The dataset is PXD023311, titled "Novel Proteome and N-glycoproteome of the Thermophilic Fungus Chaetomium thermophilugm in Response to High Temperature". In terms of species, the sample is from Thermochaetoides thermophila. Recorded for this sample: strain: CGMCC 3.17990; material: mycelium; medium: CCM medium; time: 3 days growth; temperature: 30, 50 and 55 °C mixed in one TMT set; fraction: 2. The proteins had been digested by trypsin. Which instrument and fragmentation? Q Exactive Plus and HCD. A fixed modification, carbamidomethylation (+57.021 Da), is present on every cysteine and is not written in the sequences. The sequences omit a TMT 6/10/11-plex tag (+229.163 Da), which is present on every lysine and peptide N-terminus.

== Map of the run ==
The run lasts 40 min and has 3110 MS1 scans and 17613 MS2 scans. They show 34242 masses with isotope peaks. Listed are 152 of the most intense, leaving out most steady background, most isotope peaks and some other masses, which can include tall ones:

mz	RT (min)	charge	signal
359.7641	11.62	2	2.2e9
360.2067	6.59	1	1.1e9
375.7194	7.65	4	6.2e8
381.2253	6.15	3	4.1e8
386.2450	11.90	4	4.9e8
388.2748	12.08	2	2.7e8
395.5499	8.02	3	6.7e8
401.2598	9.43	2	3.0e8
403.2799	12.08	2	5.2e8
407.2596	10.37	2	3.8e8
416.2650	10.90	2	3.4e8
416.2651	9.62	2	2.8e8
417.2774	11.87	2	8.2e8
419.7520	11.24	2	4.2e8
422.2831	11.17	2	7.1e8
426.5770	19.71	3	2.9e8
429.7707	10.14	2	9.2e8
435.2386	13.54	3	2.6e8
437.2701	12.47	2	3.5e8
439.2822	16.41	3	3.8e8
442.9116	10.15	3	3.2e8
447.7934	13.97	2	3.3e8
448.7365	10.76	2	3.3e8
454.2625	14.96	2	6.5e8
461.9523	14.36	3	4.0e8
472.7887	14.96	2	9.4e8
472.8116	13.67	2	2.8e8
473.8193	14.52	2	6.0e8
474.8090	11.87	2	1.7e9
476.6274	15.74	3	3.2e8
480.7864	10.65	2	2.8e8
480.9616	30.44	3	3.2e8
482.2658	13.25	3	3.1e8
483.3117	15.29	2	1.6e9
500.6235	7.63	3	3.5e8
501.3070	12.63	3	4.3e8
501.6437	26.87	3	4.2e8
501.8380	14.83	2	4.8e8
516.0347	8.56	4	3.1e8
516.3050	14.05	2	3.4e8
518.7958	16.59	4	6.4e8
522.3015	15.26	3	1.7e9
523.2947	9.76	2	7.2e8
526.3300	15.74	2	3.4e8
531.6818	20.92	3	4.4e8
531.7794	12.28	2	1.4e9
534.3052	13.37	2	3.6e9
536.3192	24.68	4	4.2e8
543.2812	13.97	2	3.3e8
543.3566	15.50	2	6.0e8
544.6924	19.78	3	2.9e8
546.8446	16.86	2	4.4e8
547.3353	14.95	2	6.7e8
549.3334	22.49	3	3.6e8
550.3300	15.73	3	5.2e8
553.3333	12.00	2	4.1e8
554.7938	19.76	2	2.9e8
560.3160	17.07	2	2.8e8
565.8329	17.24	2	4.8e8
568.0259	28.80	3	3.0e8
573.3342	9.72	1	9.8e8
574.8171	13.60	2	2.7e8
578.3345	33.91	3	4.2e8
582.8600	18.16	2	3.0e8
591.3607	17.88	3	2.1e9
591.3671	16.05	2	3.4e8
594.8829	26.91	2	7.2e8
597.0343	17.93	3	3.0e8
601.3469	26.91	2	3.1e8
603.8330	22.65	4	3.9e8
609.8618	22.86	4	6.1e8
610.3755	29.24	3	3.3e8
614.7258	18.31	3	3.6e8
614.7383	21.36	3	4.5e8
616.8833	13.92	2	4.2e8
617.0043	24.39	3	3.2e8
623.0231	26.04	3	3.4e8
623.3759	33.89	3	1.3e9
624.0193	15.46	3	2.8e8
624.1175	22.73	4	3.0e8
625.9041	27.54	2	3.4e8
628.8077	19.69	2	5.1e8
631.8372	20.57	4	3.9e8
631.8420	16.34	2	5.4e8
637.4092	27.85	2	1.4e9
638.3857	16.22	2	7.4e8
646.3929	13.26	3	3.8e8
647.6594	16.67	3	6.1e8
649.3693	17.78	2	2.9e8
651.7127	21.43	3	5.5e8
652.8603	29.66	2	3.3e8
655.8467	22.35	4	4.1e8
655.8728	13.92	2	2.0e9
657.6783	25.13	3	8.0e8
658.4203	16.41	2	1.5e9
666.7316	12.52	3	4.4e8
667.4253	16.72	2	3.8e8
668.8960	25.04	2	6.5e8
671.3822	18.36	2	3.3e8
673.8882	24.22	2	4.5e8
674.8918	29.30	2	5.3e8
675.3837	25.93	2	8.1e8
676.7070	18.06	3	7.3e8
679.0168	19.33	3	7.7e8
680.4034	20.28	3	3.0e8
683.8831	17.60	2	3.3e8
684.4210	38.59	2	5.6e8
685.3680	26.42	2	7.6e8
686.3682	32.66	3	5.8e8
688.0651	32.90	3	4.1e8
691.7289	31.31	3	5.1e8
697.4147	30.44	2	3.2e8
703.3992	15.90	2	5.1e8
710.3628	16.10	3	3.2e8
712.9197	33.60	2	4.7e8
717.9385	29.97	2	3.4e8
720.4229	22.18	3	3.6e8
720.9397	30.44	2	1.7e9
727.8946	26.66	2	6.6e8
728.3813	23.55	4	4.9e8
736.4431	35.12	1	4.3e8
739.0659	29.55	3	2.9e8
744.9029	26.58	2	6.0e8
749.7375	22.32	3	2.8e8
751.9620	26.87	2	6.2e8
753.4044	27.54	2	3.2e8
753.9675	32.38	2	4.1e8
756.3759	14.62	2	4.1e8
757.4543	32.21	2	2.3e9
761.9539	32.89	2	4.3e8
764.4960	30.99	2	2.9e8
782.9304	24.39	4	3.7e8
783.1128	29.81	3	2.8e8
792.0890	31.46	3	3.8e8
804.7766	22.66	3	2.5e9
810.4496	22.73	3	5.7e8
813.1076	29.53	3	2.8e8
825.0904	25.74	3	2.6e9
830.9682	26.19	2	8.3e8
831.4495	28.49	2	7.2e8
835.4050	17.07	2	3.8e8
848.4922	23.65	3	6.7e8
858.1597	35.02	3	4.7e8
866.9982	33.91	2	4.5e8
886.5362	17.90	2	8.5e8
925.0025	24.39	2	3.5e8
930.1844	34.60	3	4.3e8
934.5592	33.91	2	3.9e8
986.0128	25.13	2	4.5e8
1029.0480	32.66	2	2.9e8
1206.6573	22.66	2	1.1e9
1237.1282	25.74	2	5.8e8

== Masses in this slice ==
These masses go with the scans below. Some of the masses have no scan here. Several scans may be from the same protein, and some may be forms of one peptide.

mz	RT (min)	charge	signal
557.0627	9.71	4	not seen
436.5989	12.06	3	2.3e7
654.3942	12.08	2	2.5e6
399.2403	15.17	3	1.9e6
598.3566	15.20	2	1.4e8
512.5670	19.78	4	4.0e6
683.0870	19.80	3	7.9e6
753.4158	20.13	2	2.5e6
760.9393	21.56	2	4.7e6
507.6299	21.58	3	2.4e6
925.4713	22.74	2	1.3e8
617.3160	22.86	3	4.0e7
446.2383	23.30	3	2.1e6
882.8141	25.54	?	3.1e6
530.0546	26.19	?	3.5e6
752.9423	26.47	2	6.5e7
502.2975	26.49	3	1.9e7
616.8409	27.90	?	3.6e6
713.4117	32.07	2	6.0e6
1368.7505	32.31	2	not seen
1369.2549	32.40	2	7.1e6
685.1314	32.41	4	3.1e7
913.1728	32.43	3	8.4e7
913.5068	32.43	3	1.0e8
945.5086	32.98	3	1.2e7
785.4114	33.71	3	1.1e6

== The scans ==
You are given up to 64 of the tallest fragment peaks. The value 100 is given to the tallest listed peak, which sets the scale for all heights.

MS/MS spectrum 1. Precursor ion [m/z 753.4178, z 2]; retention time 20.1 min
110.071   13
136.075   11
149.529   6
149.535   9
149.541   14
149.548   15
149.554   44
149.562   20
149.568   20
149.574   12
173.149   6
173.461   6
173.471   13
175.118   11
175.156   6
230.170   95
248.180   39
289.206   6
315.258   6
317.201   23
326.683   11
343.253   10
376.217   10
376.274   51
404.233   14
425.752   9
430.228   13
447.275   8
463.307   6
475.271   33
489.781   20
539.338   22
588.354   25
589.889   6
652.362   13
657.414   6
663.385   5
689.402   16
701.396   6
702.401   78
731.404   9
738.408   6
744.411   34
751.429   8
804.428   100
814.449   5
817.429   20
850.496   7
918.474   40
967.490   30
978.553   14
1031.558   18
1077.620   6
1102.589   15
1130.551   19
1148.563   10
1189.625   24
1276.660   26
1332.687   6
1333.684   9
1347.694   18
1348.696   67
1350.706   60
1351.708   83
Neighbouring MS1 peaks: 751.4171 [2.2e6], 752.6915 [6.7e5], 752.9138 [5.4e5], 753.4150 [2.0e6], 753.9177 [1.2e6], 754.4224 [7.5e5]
Best candidate: SSALTDYYK (99%)
Protein: Pyruvate dehydrogenase E1 component subunit alpha, mitochondrial (CTHT_0069820, G0SHF3, Chaetomium thermophilum)
Peak assignments:
136.08,Y immonium
230.17,cleaved tag
289.21,a1
317.20,b1
376.27,y1
404.23,b2
447.28,a3
475.27,b3
539.34,y2
588.35,b4
689.40,b5
702.40,y3
744.41,precursor-H2O++
804.43,b6
817.43,y4
918.47,y5
967.49,b7
1031.56,y6
1102.59,y7
1130.55,b8
1189.63,y8

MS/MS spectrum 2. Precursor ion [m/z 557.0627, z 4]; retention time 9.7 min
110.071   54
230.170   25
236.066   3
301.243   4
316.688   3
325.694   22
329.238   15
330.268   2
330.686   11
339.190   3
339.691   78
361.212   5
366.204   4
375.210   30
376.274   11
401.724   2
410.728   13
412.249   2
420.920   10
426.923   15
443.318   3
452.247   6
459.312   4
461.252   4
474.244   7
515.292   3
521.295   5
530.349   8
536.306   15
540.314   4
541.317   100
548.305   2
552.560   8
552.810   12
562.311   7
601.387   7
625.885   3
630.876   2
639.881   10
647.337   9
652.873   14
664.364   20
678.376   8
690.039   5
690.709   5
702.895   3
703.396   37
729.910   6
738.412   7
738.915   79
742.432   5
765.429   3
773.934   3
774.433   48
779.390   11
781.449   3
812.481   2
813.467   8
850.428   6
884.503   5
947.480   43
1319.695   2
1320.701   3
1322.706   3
Best candidate: VPDHAATKPADQCK (99%)
Protein: Electron transfer flavoprotein-ubiquinone oxidoreductase (CTHT_0042730, G0SAL7, Chaetomium thermophilum)
Peak assignments:
110.07,H immonium
230.17,cleaved tag
301.24,a1
329.24,b1
330.69,b4-H2O++
339.69,b4++
366.20,b5-H2O++
375.21,b5++
376.27,y1
401.72,b6-H2O++
410.73,b6++
426.92,b8+++
452.25,b7-H2O++
459.31,int TK
461.25,b7++
474.24,y6++
521.30,b11+++
530.35,int ATK
536.31,y2
541.32,b3
552.56,precursor-H2O++++
552.81,precursor-NH3++++
562.31,y11+++
601.39,int AATK
630.88,b8-H2O++
639.88,b8++
647.34,y3-NH3
652.87,y7++
664.36,y3
678.38,b4
703.40,y8++
729.91,y9-H2O++
738.92,y9++
765.43,y10-H2O++
774.43,y10++
779.39,y4
850.43,y5
947.48,y6

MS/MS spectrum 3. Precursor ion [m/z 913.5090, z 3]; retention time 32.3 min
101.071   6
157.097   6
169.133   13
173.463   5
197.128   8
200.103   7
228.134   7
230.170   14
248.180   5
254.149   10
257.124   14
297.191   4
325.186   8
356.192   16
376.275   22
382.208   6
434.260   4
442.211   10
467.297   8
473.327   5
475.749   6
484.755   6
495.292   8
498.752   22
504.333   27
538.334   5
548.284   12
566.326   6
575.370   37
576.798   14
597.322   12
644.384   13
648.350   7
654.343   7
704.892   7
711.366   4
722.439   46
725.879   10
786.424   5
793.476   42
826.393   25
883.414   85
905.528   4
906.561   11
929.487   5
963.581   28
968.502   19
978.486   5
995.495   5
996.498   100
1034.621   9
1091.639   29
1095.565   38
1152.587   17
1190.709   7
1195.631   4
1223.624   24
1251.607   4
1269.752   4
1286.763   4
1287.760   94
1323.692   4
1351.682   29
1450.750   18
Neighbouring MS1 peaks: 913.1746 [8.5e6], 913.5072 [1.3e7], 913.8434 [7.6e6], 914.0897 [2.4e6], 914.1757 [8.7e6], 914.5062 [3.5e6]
Best candidate: GFYGGN(+0.98)GIVGAQVPVGAGLAFAQK as its M+1 isotope (90%)
Protein: Pyruvate dehydrogenase E1 component subunit alpha, mitochondrial (CTHT_0069820, G0SHF3, Chaetomium thermophilum)
Peak assignments:
101.07,Q immonium
157.10,int VG
169.13,int VP-CO
197.13,int VP
200.10,int AQ
228.13,int QV
230.17,cleaved tag
254.15,int PVG
257.12,int GAQ
325.19,int QVP
356.19,int VGAQ
376.28,y1
382.21,int PVGAG
434.26,b2
495.29,int PVGAGL
504.33,y2
575.37,y3
597.32,b3
644.38,y11++
654.34,b4
711.37,b5
722.44,y4
793.48,y5
826.39,b6
883.41,b7
906.56,y6
963.58,y7
968.50,a8
978.49,b8-H2O
996.50,b8
1034.62,y8
1091.64,y9
1095.57,b9
1152.59,b10
1190.71,y10
1195.63,a11
1223.62,b11
1287.76,y11
1323.69,a12
1351.68,b12
1450.75,b13

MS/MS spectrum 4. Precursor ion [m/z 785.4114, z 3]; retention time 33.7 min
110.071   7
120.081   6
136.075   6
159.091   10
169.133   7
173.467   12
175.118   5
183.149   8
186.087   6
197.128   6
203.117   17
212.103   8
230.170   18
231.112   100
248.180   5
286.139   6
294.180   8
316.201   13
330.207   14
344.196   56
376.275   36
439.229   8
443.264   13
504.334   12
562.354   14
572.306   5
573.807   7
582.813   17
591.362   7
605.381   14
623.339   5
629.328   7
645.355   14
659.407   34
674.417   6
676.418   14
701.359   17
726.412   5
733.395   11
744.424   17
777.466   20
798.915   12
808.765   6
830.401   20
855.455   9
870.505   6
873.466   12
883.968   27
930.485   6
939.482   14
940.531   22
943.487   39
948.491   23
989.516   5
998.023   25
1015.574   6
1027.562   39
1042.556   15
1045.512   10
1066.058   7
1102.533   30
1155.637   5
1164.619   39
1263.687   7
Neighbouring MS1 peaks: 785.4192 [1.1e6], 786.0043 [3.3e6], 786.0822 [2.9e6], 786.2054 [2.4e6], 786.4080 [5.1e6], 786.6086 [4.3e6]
Best candidate: QWTVEGN(+0.98)GPLVLEYVTYR (99%)
Protein: Pyruvate dehydrogenase E1 component subunit alpha, mitochondrial (CTHT_0069820, G0SHF3, Chaetomium thermophilum)
Peak assignments:
136.08,Y immonium
159.09,W immonium
175.12,y1
230.17,cleaved tag
286.14,int VEG
439.23,y3
645.36,b3
701.36,y5
726.41,b4-H2O
744.42,b4
830.40,y6
873.47,b5
930.49,b6
943.49,y7
1042.56,y8
1045.51,b7
1102.53,b8
1155.64,y9

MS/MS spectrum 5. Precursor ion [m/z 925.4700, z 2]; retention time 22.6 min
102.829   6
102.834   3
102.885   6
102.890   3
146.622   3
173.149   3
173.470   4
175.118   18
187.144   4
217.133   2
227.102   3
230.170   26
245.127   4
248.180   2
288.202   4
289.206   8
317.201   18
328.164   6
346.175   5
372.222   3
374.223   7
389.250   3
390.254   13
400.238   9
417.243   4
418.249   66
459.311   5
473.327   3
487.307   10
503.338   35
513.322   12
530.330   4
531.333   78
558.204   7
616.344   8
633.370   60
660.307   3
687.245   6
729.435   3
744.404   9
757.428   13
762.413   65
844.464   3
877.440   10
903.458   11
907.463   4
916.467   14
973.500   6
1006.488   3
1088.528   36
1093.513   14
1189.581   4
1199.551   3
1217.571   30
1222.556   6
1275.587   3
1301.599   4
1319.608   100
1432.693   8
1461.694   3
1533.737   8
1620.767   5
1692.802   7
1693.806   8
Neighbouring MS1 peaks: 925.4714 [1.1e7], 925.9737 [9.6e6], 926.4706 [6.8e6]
Best candidate: STIPESEDEPFTIR (99%)
Protein: Pyruvate dehydrogenase E1 component subunit alpha, mitochondrial (CTHT_0069820, G0SHF3, Chaetomium thermophilum)
Peak assignments:
175.12,y1
217.13,int PF-CO
227.10,int PE
230.17,cleaved tag
245.13,int PF
288.20,y2
289.21,a1
317.20,b1
328.16,int PFT-H2O
346.18,int PFT
372.22,y3-NH3
389.25,y3
390.25,a2
400.24,b2-H2O
418.25,b2
503.34,a3
513.32,b3-H2O
531.33,b3
558.20,int PESED
616.34,y5-NH3
633.37,y5
660.31,y11++
687.25,int PESEDE
729.44,a5
744.40,y6-H2O
757.43,b5
762.41,y6
844.46,b6
877.44,y7
916.47,precursor-H2O++
973.50,b7
1006.49,y8
1088.53,b8
1093.51,y9
1189.58,a9
1199.55,b9-H2O
1217.57,b9
1222.56,y10
1301.60,y11-H2O
1319.61,y11
1432.69,y12
1461.69,b11
1533.74,y13

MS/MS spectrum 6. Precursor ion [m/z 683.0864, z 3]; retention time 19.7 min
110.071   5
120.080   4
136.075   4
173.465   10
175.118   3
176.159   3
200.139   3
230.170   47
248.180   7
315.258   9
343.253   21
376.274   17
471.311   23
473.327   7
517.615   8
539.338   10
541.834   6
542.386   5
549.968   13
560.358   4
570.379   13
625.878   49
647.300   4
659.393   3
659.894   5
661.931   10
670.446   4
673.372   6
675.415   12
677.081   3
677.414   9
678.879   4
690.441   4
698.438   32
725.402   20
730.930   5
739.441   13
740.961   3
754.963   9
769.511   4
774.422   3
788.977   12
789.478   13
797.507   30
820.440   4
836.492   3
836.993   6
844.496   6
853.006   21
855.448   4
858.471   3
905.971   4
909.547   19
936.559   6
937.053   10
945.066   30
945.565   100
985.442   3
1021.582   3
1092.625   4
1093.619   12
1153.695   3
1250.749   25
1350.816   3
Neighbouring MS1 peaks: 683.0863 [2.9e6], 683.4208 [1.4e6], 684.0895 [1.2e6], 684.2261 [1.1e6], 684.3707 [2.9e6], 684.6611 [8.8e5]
Best candidate: LQVQVPAKGEYK (99%)
Protein: ATP phosphoribosyltransferase (CTHT_0059680, G0SET9, Chaetomium thermophilum)
Peak assignments:
136.08,Y immonium
230.17,cleaved tag
315.26,a1
343.25,b1
376.27,y1
471.31,b2
539.34,y2
541.83,y5++
542.39,a3
570.38,b3
625.88,y7++
661.93,b8++
670.45,a4
675.42,y8++
677.08,precursor-H2O+++
677.41,precursor-NH3+++
690.44,b9++
698.44,b4
725.40,y4
730.93,y9-NH3++
739.44,y9++
754.96,b10++
769.51,a5
788.98,y10++
789.48,y10++ isotope
797.51,b5
836.49,b11++
836.99,b11++ isotope
844.50,y11-NH3++
853.01,y11++
1153.70,y6
1250.75,y7

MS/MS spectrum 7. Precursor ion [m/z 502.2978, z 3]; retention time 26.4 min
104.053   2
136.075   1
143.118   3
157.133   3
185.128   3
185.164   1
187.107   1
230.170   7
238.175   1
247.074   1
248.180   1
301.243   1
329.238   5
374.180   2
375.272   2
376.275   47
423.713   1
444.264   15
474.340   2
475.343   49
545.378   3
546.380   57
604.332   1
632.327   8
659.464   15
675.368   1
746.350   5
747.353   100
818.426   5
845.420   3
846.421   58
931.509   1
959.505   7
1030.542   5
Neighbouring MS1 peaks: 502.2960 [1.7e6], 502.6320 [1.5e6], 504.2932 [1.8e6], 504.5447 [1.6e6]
Best candidate: VN(+0.98)GMDVLAVK (99%)
Protein: Pyruvate dehydrogenase E1 component subunit alpha, mitochondrial (CTHT_0069820, G0SHF3, Chaetomium thermophilum)
Peak assignments:
104.05,M immonium
157.13,int LA-CO
185.13,int LA
230.17,cleaved tag
238.18,y2++
247.07,int MD
301.24,a1
329.24,b1
376.28,y1
444.26,b2
475.34,y2
546.38,y3
604.33,a4
632.33,b4
659.46,y4
747.35,b5
818.43,a6
846.42,b6
931.51,a7
959.51,b7
1030.54,b8

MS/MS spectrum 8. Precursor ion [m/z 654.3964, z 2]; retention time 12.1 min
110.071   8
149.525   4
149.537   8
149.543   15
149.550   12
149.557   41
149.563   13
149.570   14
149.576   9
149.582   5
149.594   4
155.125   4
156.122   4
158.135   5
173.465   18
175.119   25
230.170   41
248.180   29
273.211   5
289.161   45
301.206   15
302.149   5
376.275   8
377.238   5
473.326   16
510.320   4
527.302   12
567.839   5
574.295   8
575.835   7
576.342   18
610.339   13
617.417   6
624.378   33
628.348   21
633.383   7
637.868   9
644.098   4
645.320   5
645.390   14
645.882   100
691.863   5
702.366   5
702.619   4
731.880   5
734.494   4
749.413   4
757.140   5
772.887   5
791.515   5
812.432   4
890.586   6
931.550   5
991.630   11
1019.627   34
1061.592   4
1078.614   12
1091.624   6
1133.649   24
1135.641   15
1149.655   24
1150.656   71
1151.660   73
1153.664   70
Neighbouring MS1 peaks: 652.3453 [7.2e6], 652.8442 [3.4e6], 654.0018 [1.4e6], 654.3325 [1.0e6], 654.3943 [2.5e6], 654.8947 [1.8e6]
Best candidate: FKGVENR (99%)
Protein: Electron transfer flavoprotein-ubiquinone oxidoreductase (CTHT_0042730, G0SAL7, Chaetomium thermophilum)
Peak assignments:
175.12,y1
230.17,cleaved tag
289.16,y2
377.24,b1
510.32,b5++
574.30,y5
645.39,precursor-H2O++
645.88,precursor-NH3++
734.49,b2
791.52,b3
890.59,b4
931.55,y6
991.63,a5
1019.63,b5

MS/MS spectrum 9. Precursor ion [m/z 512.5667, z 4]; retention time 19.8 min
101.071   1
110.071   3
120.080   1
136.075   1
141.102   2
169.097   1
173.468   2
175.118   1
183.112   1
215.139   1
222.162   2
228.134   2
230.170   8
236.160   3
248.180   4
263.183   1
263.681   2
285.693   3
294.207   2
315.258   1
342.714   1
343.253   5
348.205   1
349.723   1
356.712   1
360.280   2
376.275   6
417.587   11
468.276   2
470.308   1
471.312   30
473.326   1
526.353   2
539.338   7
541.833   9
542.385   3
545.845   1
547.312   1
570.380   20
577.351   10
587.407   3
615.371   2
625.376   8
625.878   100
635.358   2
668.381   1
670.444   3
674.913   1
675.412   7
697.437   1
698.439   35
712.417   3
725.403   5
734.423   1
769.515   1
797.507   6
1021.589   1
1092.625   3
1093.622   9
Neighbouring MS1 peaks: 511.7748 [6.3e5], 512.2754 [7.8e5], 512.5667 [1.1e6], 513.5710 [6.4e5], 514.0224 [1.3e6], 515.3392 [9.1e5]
The same neutral mass as scan 6, in a different charge state and at about the same time. The peaks in common include that scan's b4, b5, y1, y2, y4, y5++, y7++ and y8++.
Best candidate: LQVQVPAKGEYK (99%)
Protein: ATP phosphoribosyltransferase (CTHT_0059680, G0SET9, Chaetomium thermophilum)
Peak assignments:
101.07,Q immonium
136.08,Y immonium
141.10,int PA-CO
169.10,int PA
228.13,int QV
230.17,cleaved tag
315.26,a1
343.25,b1
376.28,y1
417.59,y7+++
471.31,b2
526.35,int PAK
539.34,y2
541.83,y5++
542.39,a3
570.38,b3
577.35,y6++
625.88,y7++
668.38,y3
670.44,a4
675.41,y8++
698.44,b4
712.42,int PAKGE
725.40,y4
769.52,a5
797.51,b5

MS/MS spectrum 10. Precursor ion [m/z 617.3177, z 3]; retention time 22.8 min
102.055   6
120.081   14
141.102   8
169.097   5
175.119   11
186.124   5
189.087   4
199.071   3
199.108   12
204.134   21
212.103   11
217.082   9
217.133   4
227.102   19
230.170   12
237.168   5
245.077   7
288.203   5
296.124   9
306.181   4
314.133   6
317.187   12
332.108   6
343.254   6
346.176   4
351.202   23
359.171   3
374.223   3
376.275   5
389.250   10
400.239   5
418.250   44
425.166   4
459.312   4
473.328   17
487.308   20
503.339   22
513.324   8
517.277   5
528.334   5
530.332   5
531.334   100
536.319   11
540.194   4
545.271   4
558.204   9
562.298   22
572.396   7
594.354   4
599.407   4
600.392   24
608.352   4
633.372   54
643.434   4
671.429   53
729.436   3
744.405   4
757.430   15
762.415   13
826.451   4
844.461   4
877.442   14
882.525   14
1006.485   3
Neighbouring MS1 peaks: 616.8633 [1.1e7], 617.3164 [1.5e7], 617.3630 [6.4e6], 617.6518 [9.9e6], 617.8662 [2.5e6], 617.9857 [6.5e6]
Same neutral mass as scan 5, in a different charge state and at about the same time. Shared peaks include that scan's b6, y1, y2, y3, y5, y6, y7 and y8.
Best candidate: STIPESEDEPFTIR (99%)
Protein: Pyruvate dehydrogenase E1 component subunit alpha, mitochondrial (CTHT_0069820, G0SHF3, Chaetomium thermophilum)
Peak assignments:
102.06,E immonium
120.08,F immonium
175.12,y1
186.12,y3-H2O++
189.09,int ES-CO
199.07,int ES-H2O
199.11,int PE-CO
217.08,int ES
227.10,int PE
230.17,cleaved tag
245.08,int ED
288.20,y2
296.12,int PES-H2O
314.13,int PES
317.19,y5++
332.11,int SED
346.18,int PFT
389.25,y3
400.24,b2-H2O
418.25,b2
503.34,a3
513.32,b3-H2O
531.33,b3
536.32,y4
558.20,int PESED
633.37,y5
729.44,a5
744.41,y6-H2O
757.43,b5
762.42,y6
826.45,b6-H2O
844.46,b6
877.44,y7
1006.49,y8

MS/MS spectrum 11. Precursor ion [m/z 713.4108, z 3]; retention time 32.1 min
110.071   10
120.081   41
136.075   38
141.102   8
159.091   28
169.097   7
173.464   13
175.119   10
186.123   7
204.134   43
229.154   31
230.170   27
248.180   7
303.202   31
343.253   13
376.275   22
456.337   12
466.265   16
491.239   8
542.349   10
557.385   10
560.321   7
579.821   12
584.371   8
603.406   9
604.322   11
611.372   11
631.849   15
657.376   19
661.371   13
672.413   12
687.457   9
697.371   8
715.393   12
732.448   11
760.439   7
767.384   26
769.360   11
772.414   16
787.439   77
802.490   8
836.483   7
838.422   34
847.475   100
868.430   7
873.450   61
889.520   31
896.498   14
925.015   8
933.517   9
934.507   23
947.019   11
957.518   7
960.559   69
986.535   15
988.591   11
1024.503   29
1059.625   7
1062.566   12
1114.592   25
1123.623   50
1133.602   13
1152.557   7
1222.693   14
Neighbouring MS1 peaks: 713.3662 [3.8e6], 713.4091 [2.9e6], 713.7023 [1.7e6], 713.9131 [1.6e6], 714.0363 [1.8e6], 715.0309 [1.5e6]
Best candidate: ILFEDIYVKGTEPR (80%)
Protein: Pyruvate dehydrogenase E1 component subunit alpha, mitochondrial (CTHT_0069820, G0SHF3, Chaetomium thermophilum), if the peptide is right
Peak assignments:
120.08,F immonium
136.08,Y immonium
175.12,y1
230.17,cleaved tag
343.25,b1
456.34,b2
603.41,b3
732.45,b4
847.48,b5
960.56,b6
1123.62,b7
1222.69,b8

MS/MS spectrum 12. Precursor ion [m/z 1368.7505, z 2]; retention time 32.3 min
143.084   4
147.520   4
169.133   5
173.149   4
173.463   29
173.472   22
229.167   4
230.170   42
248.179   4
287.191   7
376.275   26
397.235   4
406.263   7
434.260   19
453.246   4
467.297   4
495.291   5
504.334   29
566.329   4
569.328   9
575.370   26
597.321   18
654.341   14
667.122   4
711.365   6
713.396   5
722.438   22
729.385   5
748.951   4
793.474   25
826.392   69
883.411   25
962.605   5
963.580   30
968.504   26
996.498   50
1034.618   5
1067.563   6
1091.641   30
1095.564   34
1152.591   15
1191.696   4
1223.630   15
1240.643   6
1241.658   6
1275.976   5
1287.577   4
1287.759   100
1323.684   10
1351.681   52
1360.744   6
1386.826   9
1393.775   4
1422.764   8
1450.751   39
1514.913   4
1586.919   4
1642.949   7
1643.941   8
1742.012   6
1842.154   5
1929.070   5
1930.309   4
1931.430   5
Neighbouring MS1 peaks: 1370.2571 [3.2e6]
Best candidate: GFYGGNGIVGAQVPVGAGLAFAQK (90%)
Protein: Pyruvate dehydrogenase E1 component subunit alpha, mitochondrial (CTHT_0069820, G0SHF3, Chaetomium thermophilum)
Peak assignments:
230.17,cleaved tag
287.19,b1
376.28,y1
406.26,a2
434.26,b2
495.29,int PVGAGL
504.33,y2
569.33,a3
575.37,y3
597.32,b3
654.34,b4
711.37,b5
722.44,y4
793.47,y5
963.58,y7
1034.62,y8
1091.64,y9
1287.76,y11
1386.83,y12
1642.95,y15
1643.94,y15 isotope
1742.01,y16

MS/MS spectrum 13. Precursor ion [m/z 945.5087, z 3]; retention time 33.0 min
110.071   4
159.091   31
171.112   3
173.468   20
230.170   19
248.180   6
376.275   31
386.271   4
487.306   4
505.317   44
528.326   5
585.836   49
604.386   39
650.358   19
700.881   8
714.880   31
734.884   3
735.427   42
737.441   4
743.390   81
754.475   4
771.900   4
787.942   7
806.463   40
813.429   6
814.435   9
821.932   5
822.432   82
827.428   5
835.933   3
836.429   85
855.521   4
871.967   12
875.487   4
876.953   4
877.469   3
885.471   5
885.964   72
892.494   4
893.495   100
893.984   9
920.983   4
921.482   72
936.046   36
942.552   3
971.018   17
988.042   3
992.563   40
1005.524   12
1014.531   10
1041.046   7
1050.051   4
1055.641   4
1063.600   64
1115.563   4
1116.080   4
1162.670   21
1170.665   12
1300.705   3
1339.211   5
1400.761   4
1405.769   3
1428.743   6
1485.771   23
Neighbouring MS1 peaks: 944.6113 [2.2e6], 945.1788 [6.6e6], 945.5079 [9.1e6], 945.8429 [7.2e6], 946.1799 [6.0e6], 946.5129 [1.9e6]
Best candidate: RAPTVTSLDEEGWVAVSAMVEK as its M+1 isotope (99%)
Protein: ATP phosphoribosyltransferase (CTHT_0059680, G0SET9, Chaetomium thermophilum)
Peak assignments:
159.09,W immonium
171.11,int VA
230.17,cleaved tag
376.28,y1
386.27,b1
487.31,y2-H2O
505.32,y2
528.33,b8++
585.84,b9++
604.39,y3
650.36,b10++
714.88,b11++
735.43,y4
743.39,b12++
754.48,b5
806.46,y5
827.43,b13-H2O++
836.43,b13++
855.52,b6
875.49,y6-H2O
876.95,b14-H2O++
885.96,b14++
893.50,y6
921.48,b15++
942.55,b7
971.02,b16++
992.56,y7
1005.52,b17-H2O++
1014.53,b17++
1041.05,b18-H2O++
1050.05,b18++
1055.64,b8
1063.60,y8
1115.56,b19++
1162.67,y9
1170.67,b9
1400.76,a11
1405.77,y11
1428.74,b11
1485.77,b12

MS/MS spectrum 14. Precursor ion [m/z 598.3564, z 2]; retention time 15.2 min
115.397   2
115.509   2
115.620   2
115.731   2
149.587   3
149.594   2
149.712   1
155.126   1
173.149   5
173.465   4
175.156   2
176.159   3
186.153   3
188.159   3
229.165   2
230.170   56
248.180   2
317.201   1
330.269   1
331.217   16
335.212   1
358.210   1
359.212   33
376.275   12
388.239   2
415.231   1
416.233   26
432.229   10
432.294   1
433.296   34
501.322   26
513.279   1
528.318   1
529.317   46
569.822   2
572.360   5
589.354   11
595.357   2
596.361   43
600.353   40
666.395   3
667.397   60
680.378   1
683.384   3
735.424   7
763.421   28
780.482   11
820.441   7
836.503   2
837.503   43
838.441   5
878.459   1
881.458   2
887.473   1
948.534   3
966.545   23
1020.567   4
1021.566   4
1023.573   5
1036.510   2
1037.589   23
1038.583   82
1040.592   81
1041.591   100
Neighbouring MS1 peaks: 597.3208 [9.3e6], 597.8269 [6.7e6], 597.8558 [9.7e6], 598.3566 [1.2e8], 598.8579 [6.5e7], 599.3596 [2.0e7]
Best candidate: EGIAYGK (99%)
Protein: Pyruvate dehydrogenase E1 component subunit alpha, mitochondrial (CTHT_0069820, G0SHF3, Chaetomium thermophilum)
Peak assignments:
230.17,cleaved tag
331.22,a1
359.21,b1
376.28,y1
388.24,a2
416.23,b2
433.30,y2
501.32,a3
529.32,b3
572.36,a4
589.35,precursor-H2O++
596.36,y3
600.35,b4
667.40,y4
735.42,a5
763.42,b5
780.48,y5
820.44,b6
837.50,y6

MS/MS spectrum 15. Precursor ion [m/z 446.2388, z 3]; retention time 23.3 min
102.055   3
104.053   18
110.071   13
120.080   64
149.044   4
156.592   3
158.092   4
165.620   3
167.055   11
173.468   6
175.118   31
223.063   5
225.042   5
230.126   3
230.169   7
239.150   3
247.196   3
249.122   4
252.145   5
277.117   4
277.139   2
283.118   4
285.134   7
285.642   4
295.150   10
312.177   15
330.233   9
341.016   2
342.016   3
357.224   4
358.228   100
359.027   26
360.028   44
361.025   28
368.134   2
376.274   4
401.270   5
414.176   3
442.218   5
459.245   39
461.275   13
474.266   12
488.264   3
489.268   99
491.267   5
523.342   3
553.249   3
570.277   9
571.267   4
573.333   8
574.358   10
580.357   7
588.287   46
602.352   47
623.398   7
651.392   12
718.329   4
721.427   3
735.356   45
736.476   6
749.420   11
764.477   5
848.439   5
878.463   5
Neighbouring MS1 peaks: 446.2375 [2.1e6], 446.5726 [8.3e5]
Best candidate: QMLFEFHR (99%)
Protein: DNA polymerase delta subunit 3 (PolD3, G0S636, Chaetomium thermophilum)
Peak assignments:
102.06,E immonium
104.05,M immonium
110.07,H immonium
120.08,F immonium
156.59,y2++
158.09,y1-NH3
175.12,y1
230.13,y3++
230.17,cleaved tag
249.12,int FE-CO
277.12,int FE
285.13,int FH
285.64,y4-H2O++
295.15,y2-NH3
312.18,y2
330.23,a1
358.23,b1
414.18,int EFH
442.22,y3-NH3
459.25,y3
461.28,a2
489.27,b2
570.28,y4-H2O
574.36,a3
588.29,y4
602.35,b3
718.33,y5-NH3
721.43,a4
735.36,y5
749.42,b4
848.44,y6
878.46,b5

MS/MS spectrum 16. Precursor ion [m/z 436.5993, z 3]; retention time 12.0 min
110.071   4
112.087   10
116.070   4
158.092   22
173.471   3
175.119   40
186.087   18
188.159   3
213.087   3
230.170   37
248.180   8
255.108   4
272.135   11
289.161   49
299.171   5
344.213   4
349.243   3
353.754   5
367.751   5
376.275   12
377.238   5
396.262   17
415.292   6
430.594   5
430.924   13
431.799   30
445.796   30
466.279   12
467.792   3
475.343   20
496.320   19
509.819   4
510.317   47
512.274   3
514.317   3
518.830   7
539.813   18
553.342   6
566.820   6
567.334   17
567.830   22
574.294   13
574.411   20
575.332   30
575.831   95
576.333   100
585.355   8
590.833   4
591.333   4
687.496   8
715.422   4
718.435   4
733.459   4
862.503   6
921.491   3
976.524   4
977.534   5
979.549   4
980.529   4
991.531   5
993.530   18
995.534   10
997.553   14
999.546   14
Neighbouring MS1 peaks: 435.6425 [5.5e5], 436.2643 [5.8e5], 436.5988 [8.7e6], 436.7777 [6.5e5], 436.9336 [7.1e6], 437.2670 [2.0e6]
The same neutral mass as scan 8, in a different charge state and at about the same time. Shared peaks include scan 8's b1, b5++, y1, y2 and y5.
Best candidate: FKGVENR (99%)
Protein: Electron transfer flavoprotein-ubiquinone oxidoreductase (CTHT_0042730, G0SAL7, Chaetomium thermophilum)
Peak assignments:
112.09,R-NH3 immonium
158.09,y1-NH3
175.12,y1
230.17,cleaved tag
272.14,y2-NH3
289.16,y2
349.24,a1
367.75,b2++
377.24,b1
396.26,b3++
430.59,precursor-H2O+++
430.92,precursor-NH3+++
445.80,b4++
466.28,y6++
510.32,b5++
567.33,b6++
567.83,b6++ isotope
574.29,y5

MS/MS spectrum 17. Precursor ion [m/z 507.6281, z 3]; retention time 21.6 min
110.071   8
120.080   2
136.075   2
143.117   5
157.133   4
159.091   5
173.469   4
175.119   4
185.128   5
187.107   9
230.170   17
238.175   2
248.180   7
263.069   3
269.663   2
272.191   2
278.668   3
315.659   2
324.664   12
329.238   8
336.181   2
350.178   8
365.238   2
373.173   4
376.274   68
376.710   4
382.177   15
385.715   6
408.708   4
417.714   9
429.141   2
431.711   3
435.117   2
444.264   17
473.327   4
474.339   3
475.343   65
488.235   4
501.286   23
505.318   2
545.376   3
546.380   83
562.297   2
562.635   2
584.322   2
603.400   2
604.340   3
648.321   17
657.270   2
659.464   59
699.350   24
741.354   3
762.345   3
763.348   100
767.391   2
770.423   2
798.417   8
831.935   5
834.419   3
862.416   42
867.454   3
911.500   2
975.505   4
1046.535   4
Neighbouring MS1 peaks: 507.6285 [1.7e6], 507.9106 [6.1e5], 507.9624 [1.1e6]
Compared with scan 7, the neutral mass is about 15.99 Da heavier. Recurring here: that scan's b1, b2, y1, y2, y2++, y3 and y4. Moved by the same mass: scan 7's b4 to 648.32, b5 to 763.35, b6 to 862.42, b7 to 975.51, b8 to 1046.54.
Best candidate: VN(+0.98)GM(+15.99)DVLAVK (99%)
Protein: Pyruvate dehydrogenase E1 component subunit alpha, mitochondrial (CTHT_0069820, G0SHF3, Chaetomium thermophilum)
Peak assignments:
157.13,int LA-CO
185.13,int LA
230.17,cleaved tag
238.18,y2++
263.07,int M(+15.99)D
329.24,b1
376.27,y1
435.12,int N(+0.98)GM(+15.99)D
444.26,b2
475.34,y2
501.29,b3
546.38,y3
584.32,b4-CH4SO
648.32,b4
659.46,y4
699.35,b5-CH4SO
763.35,b5
798.42,b6-CH4SO
834.42,a6
862.42,b6
911.50,b7-CH4SO
975.51,b7
1046.54,b8

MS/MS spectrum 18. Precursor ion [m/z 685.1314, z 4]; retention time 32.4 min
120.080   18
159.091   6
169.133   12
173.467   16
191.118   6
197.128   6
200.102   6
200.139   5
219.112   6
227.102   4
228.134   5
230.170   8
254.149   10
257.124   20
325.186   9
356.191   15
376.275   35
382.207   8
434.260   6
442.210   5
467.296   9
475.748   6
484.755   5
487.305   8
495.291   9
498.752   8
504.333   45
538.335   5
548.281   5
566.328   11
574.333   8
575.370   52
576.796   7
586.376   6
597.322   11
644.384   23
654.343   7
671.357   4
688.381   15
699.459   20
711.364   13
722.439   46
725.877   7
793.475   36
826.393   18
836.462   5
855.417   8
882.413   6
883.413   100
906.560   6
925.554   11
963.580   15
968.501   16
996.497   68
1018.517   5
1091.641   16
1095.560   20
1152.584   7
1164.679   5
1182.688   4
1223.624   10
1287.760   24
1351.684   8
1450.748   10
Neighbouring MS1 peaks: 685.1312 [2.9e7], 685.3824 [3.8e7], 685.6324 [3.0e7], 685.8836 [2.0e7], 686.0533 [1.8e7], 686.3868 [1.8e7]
Against scan 12, the neutral mass is about 1.01 Da heavier. Shared peaks include that scan's y1, y2, y3, y4, y5, y7, y9 and y11.
Best candidate: GFYGGN(+0.98)GIVGAQVPVGAGLAFAQK (99%)
Protein: Pyruvate dehydrogenase E1 component subunit alpha, mitochondrial (CTHT_0069820, G0SHF3, Chaetomium thermophilum)
Peak assignments:
120.08,F immonium
169.13,int VP-CO
191.12,int AF-CO
197.13,int VP
200.10,int AQ
200.14,int QV-CO
219.11,int AF
228.13,int QV
230.17,cleaved tag
254.15,int PVG
257.12,int GAQ
325.19,int QVP
356.19,int VGAQ
376.28,y1
382.21,int PVGAG
434.26,b2
487.31,y2-NH3
495.29,int PVGAGL
504.33,y2
575.37,y3
597.32,b3
644.38,y11++
654.34,b4
711.36,b5
722.44,y4
793.48,y5
826.39,b6
855.42,a7
883.41,b7
906.56,y6
963.58,y7
968.50,a8
996.50,b8
1091.64,y9
1095.56,b9
1152.58,b10
1223.62,b11
1287.76,y11
1351.68,b12
1450.75,b13

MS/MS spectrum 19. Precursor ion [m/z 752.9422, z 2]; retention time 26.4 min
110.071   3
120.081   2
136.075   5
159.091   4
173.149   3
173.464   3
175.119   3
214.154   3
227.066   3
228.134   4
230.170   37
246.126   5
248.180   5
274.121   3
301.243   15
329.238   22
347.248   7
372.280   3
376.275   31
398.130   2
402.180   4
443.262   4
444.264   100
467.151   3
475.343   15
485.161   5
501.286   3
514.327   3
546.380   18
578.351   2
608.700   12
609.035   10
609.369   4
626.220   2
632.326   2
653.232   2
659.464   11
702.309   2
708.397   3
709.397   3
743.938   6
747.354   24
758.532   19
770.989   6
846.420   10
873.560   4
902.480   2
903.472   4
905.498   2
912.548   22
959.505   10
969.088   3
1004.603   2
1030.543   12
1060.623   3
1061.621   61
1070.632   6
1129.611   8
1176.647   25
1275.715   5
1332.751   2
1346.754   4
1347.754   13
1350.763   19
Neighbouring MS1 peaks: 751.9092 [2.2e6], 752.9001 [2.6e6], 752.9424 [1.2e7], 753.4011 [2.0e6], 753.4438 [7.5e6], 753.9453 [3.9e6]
Same neutral mass as scan 7, in a different charge state and at about the same time. The peaks in common include scan 7's b5, b6, b7, b8, y1, y2, y3 and y4.
Best candidate: VN(+0.98)GMDVLAVK (99%)
Protein: Pyruvate dehydrogenase E1 component subunit alpha, mitochondrial (CTHT_0069820, G0SHF3, Chaetomium thermophilum)
Peak assignments:
230.17,cleaved tag
301.24,a1
329.24,b1
376.28,y1
444.26,b2
475.34,y2
501.29,b3
546.38,y3
632.33,b4
659.46,y4
743.94,precursor-H2O++
747.35,b5
758.53,y5
846.42,b6
873.56,y6
959.51,b7
1004.60,y7
1030.54,b8
1061.62,y8
1129.61,b9
1176.65,y9

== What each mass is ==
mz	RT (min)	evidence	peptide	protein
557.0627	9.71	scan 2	VPDHAATKPADQCK	Electron transfer flavoprotein-ubiquinone oxidoreductase (G0SAL7)
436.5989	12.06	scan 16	FKGVENR	Electron transfer flavoprotein-ubiquinone oxidoreductase (G0SAL7)
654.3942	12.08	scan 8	FKGVENR	Electron transfer flavoprotein-ubiquinone oxidoreductase (G0SAL7)
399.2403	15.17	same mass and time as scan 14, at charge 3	EGIAYGK	CTHT_0069820
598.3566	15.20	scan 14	EGIAYGK	CTHT_0069820
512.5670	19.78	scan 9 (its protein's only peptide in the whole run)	LQVQVPAKGEYK	ATP phosphoribosyltransferase (G0SET9) (rests on one peptide)
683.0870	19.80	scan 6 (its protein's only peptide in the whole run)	LQVQVPAKGEYK	ATP phosphoribosyltransferase (G0SET9) (rests on one peptide)
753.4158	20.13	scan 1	SSALTDYYK	CTHT_0069820
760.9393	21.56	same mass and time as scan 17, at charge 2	VN(+0.98)GM(+15.99)DVLAVK	CTHT_0069820
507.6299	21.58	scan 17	VN(+0.98)GM(+15.99)DVLAVK	CTHT_0069820
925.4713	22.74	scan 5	STIPESEDEPFTIR	CTHT_0069820
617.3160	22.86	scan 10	STIPESEDEPFTIR	CTHT_0069820
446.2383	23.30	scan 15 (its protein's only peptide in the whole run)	QMLFEFHR	PolD3 (rests on one peptide)
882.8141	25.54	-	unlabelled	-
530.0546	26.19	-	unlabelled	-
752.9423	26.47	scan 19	VN(+0.98)GMDVLAVK	CTHT_0069820
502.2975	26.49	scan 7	VN(+0.98)GMDVLAVK	CTHT_0069820
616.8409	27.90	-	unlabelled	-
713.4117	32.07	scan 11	ILFEDIYVKGTEPR (uncertain)	CTHT_0069820, if the peptide is right
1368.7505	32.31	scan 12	GFYGGNGIVGAQVPVGAGLAFAQK	CTHT_0069820
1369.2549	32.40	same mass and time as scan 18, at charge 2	GFYGGN(+0.98)GIVGAQVPVGAGLAFAQK	CTHT_0069820
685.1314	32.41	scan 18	GFYGGN(+0.98)GIVGAQVPVGAGLAFAQK	CTHT_0069820
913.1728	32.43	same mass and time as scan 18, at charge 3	GFYGGN(+0.98)GIVGAQVPVGAGLAFAQK	CTHT_0069820
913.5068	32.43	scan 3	GFYGGN(+0.98)GIVGAQVPVGAGLAFAQK as its M+1 isotope	CTHT_0069820
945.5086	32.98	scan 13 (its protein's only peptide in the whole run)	RAPTVTSLDEEGWVAVSAMVEK as its M+1 isotope	ATP phosphoribosyltransferase (G0SET9) (rests on one peptide)
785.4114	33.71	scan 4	QWTVEGN(+0.98)GPLVLEYVTYR	CTHT_0069820

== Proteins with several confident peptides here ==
- Scans 1, 3, 4, 5, 7, 10, 12, 14, 17, 18 and 19: 6 peptides of Pyruvate dehydrogenase E1 component subunit alpha, mitochondrial (CTHT_0069820, G0SHF3, Chaetomium thermophilum). These scans cover residues 42-55, 162-168, 178-201, 255-263, 273-282 and 290-307 of its 411 residues. Scan 11 may belong here too.
- Scans 2, 8 and 16: 2 peptides of Electron transfer flavoprotein-ubiquinone oxidoreductase (CTHT_0042730, G0SAL7, Chaetomium thermophilum). These scans cover residues 515-528 and 578-584 of its 643 residues.
- Scans 6, 9 and 13: 2 peptides of ATP phosphoribosyltransferase (CTHT_0059680, G0SET9, Chaetomium thermophilum). These scans cover residues 132-143 and 288-309 of its 336 residues.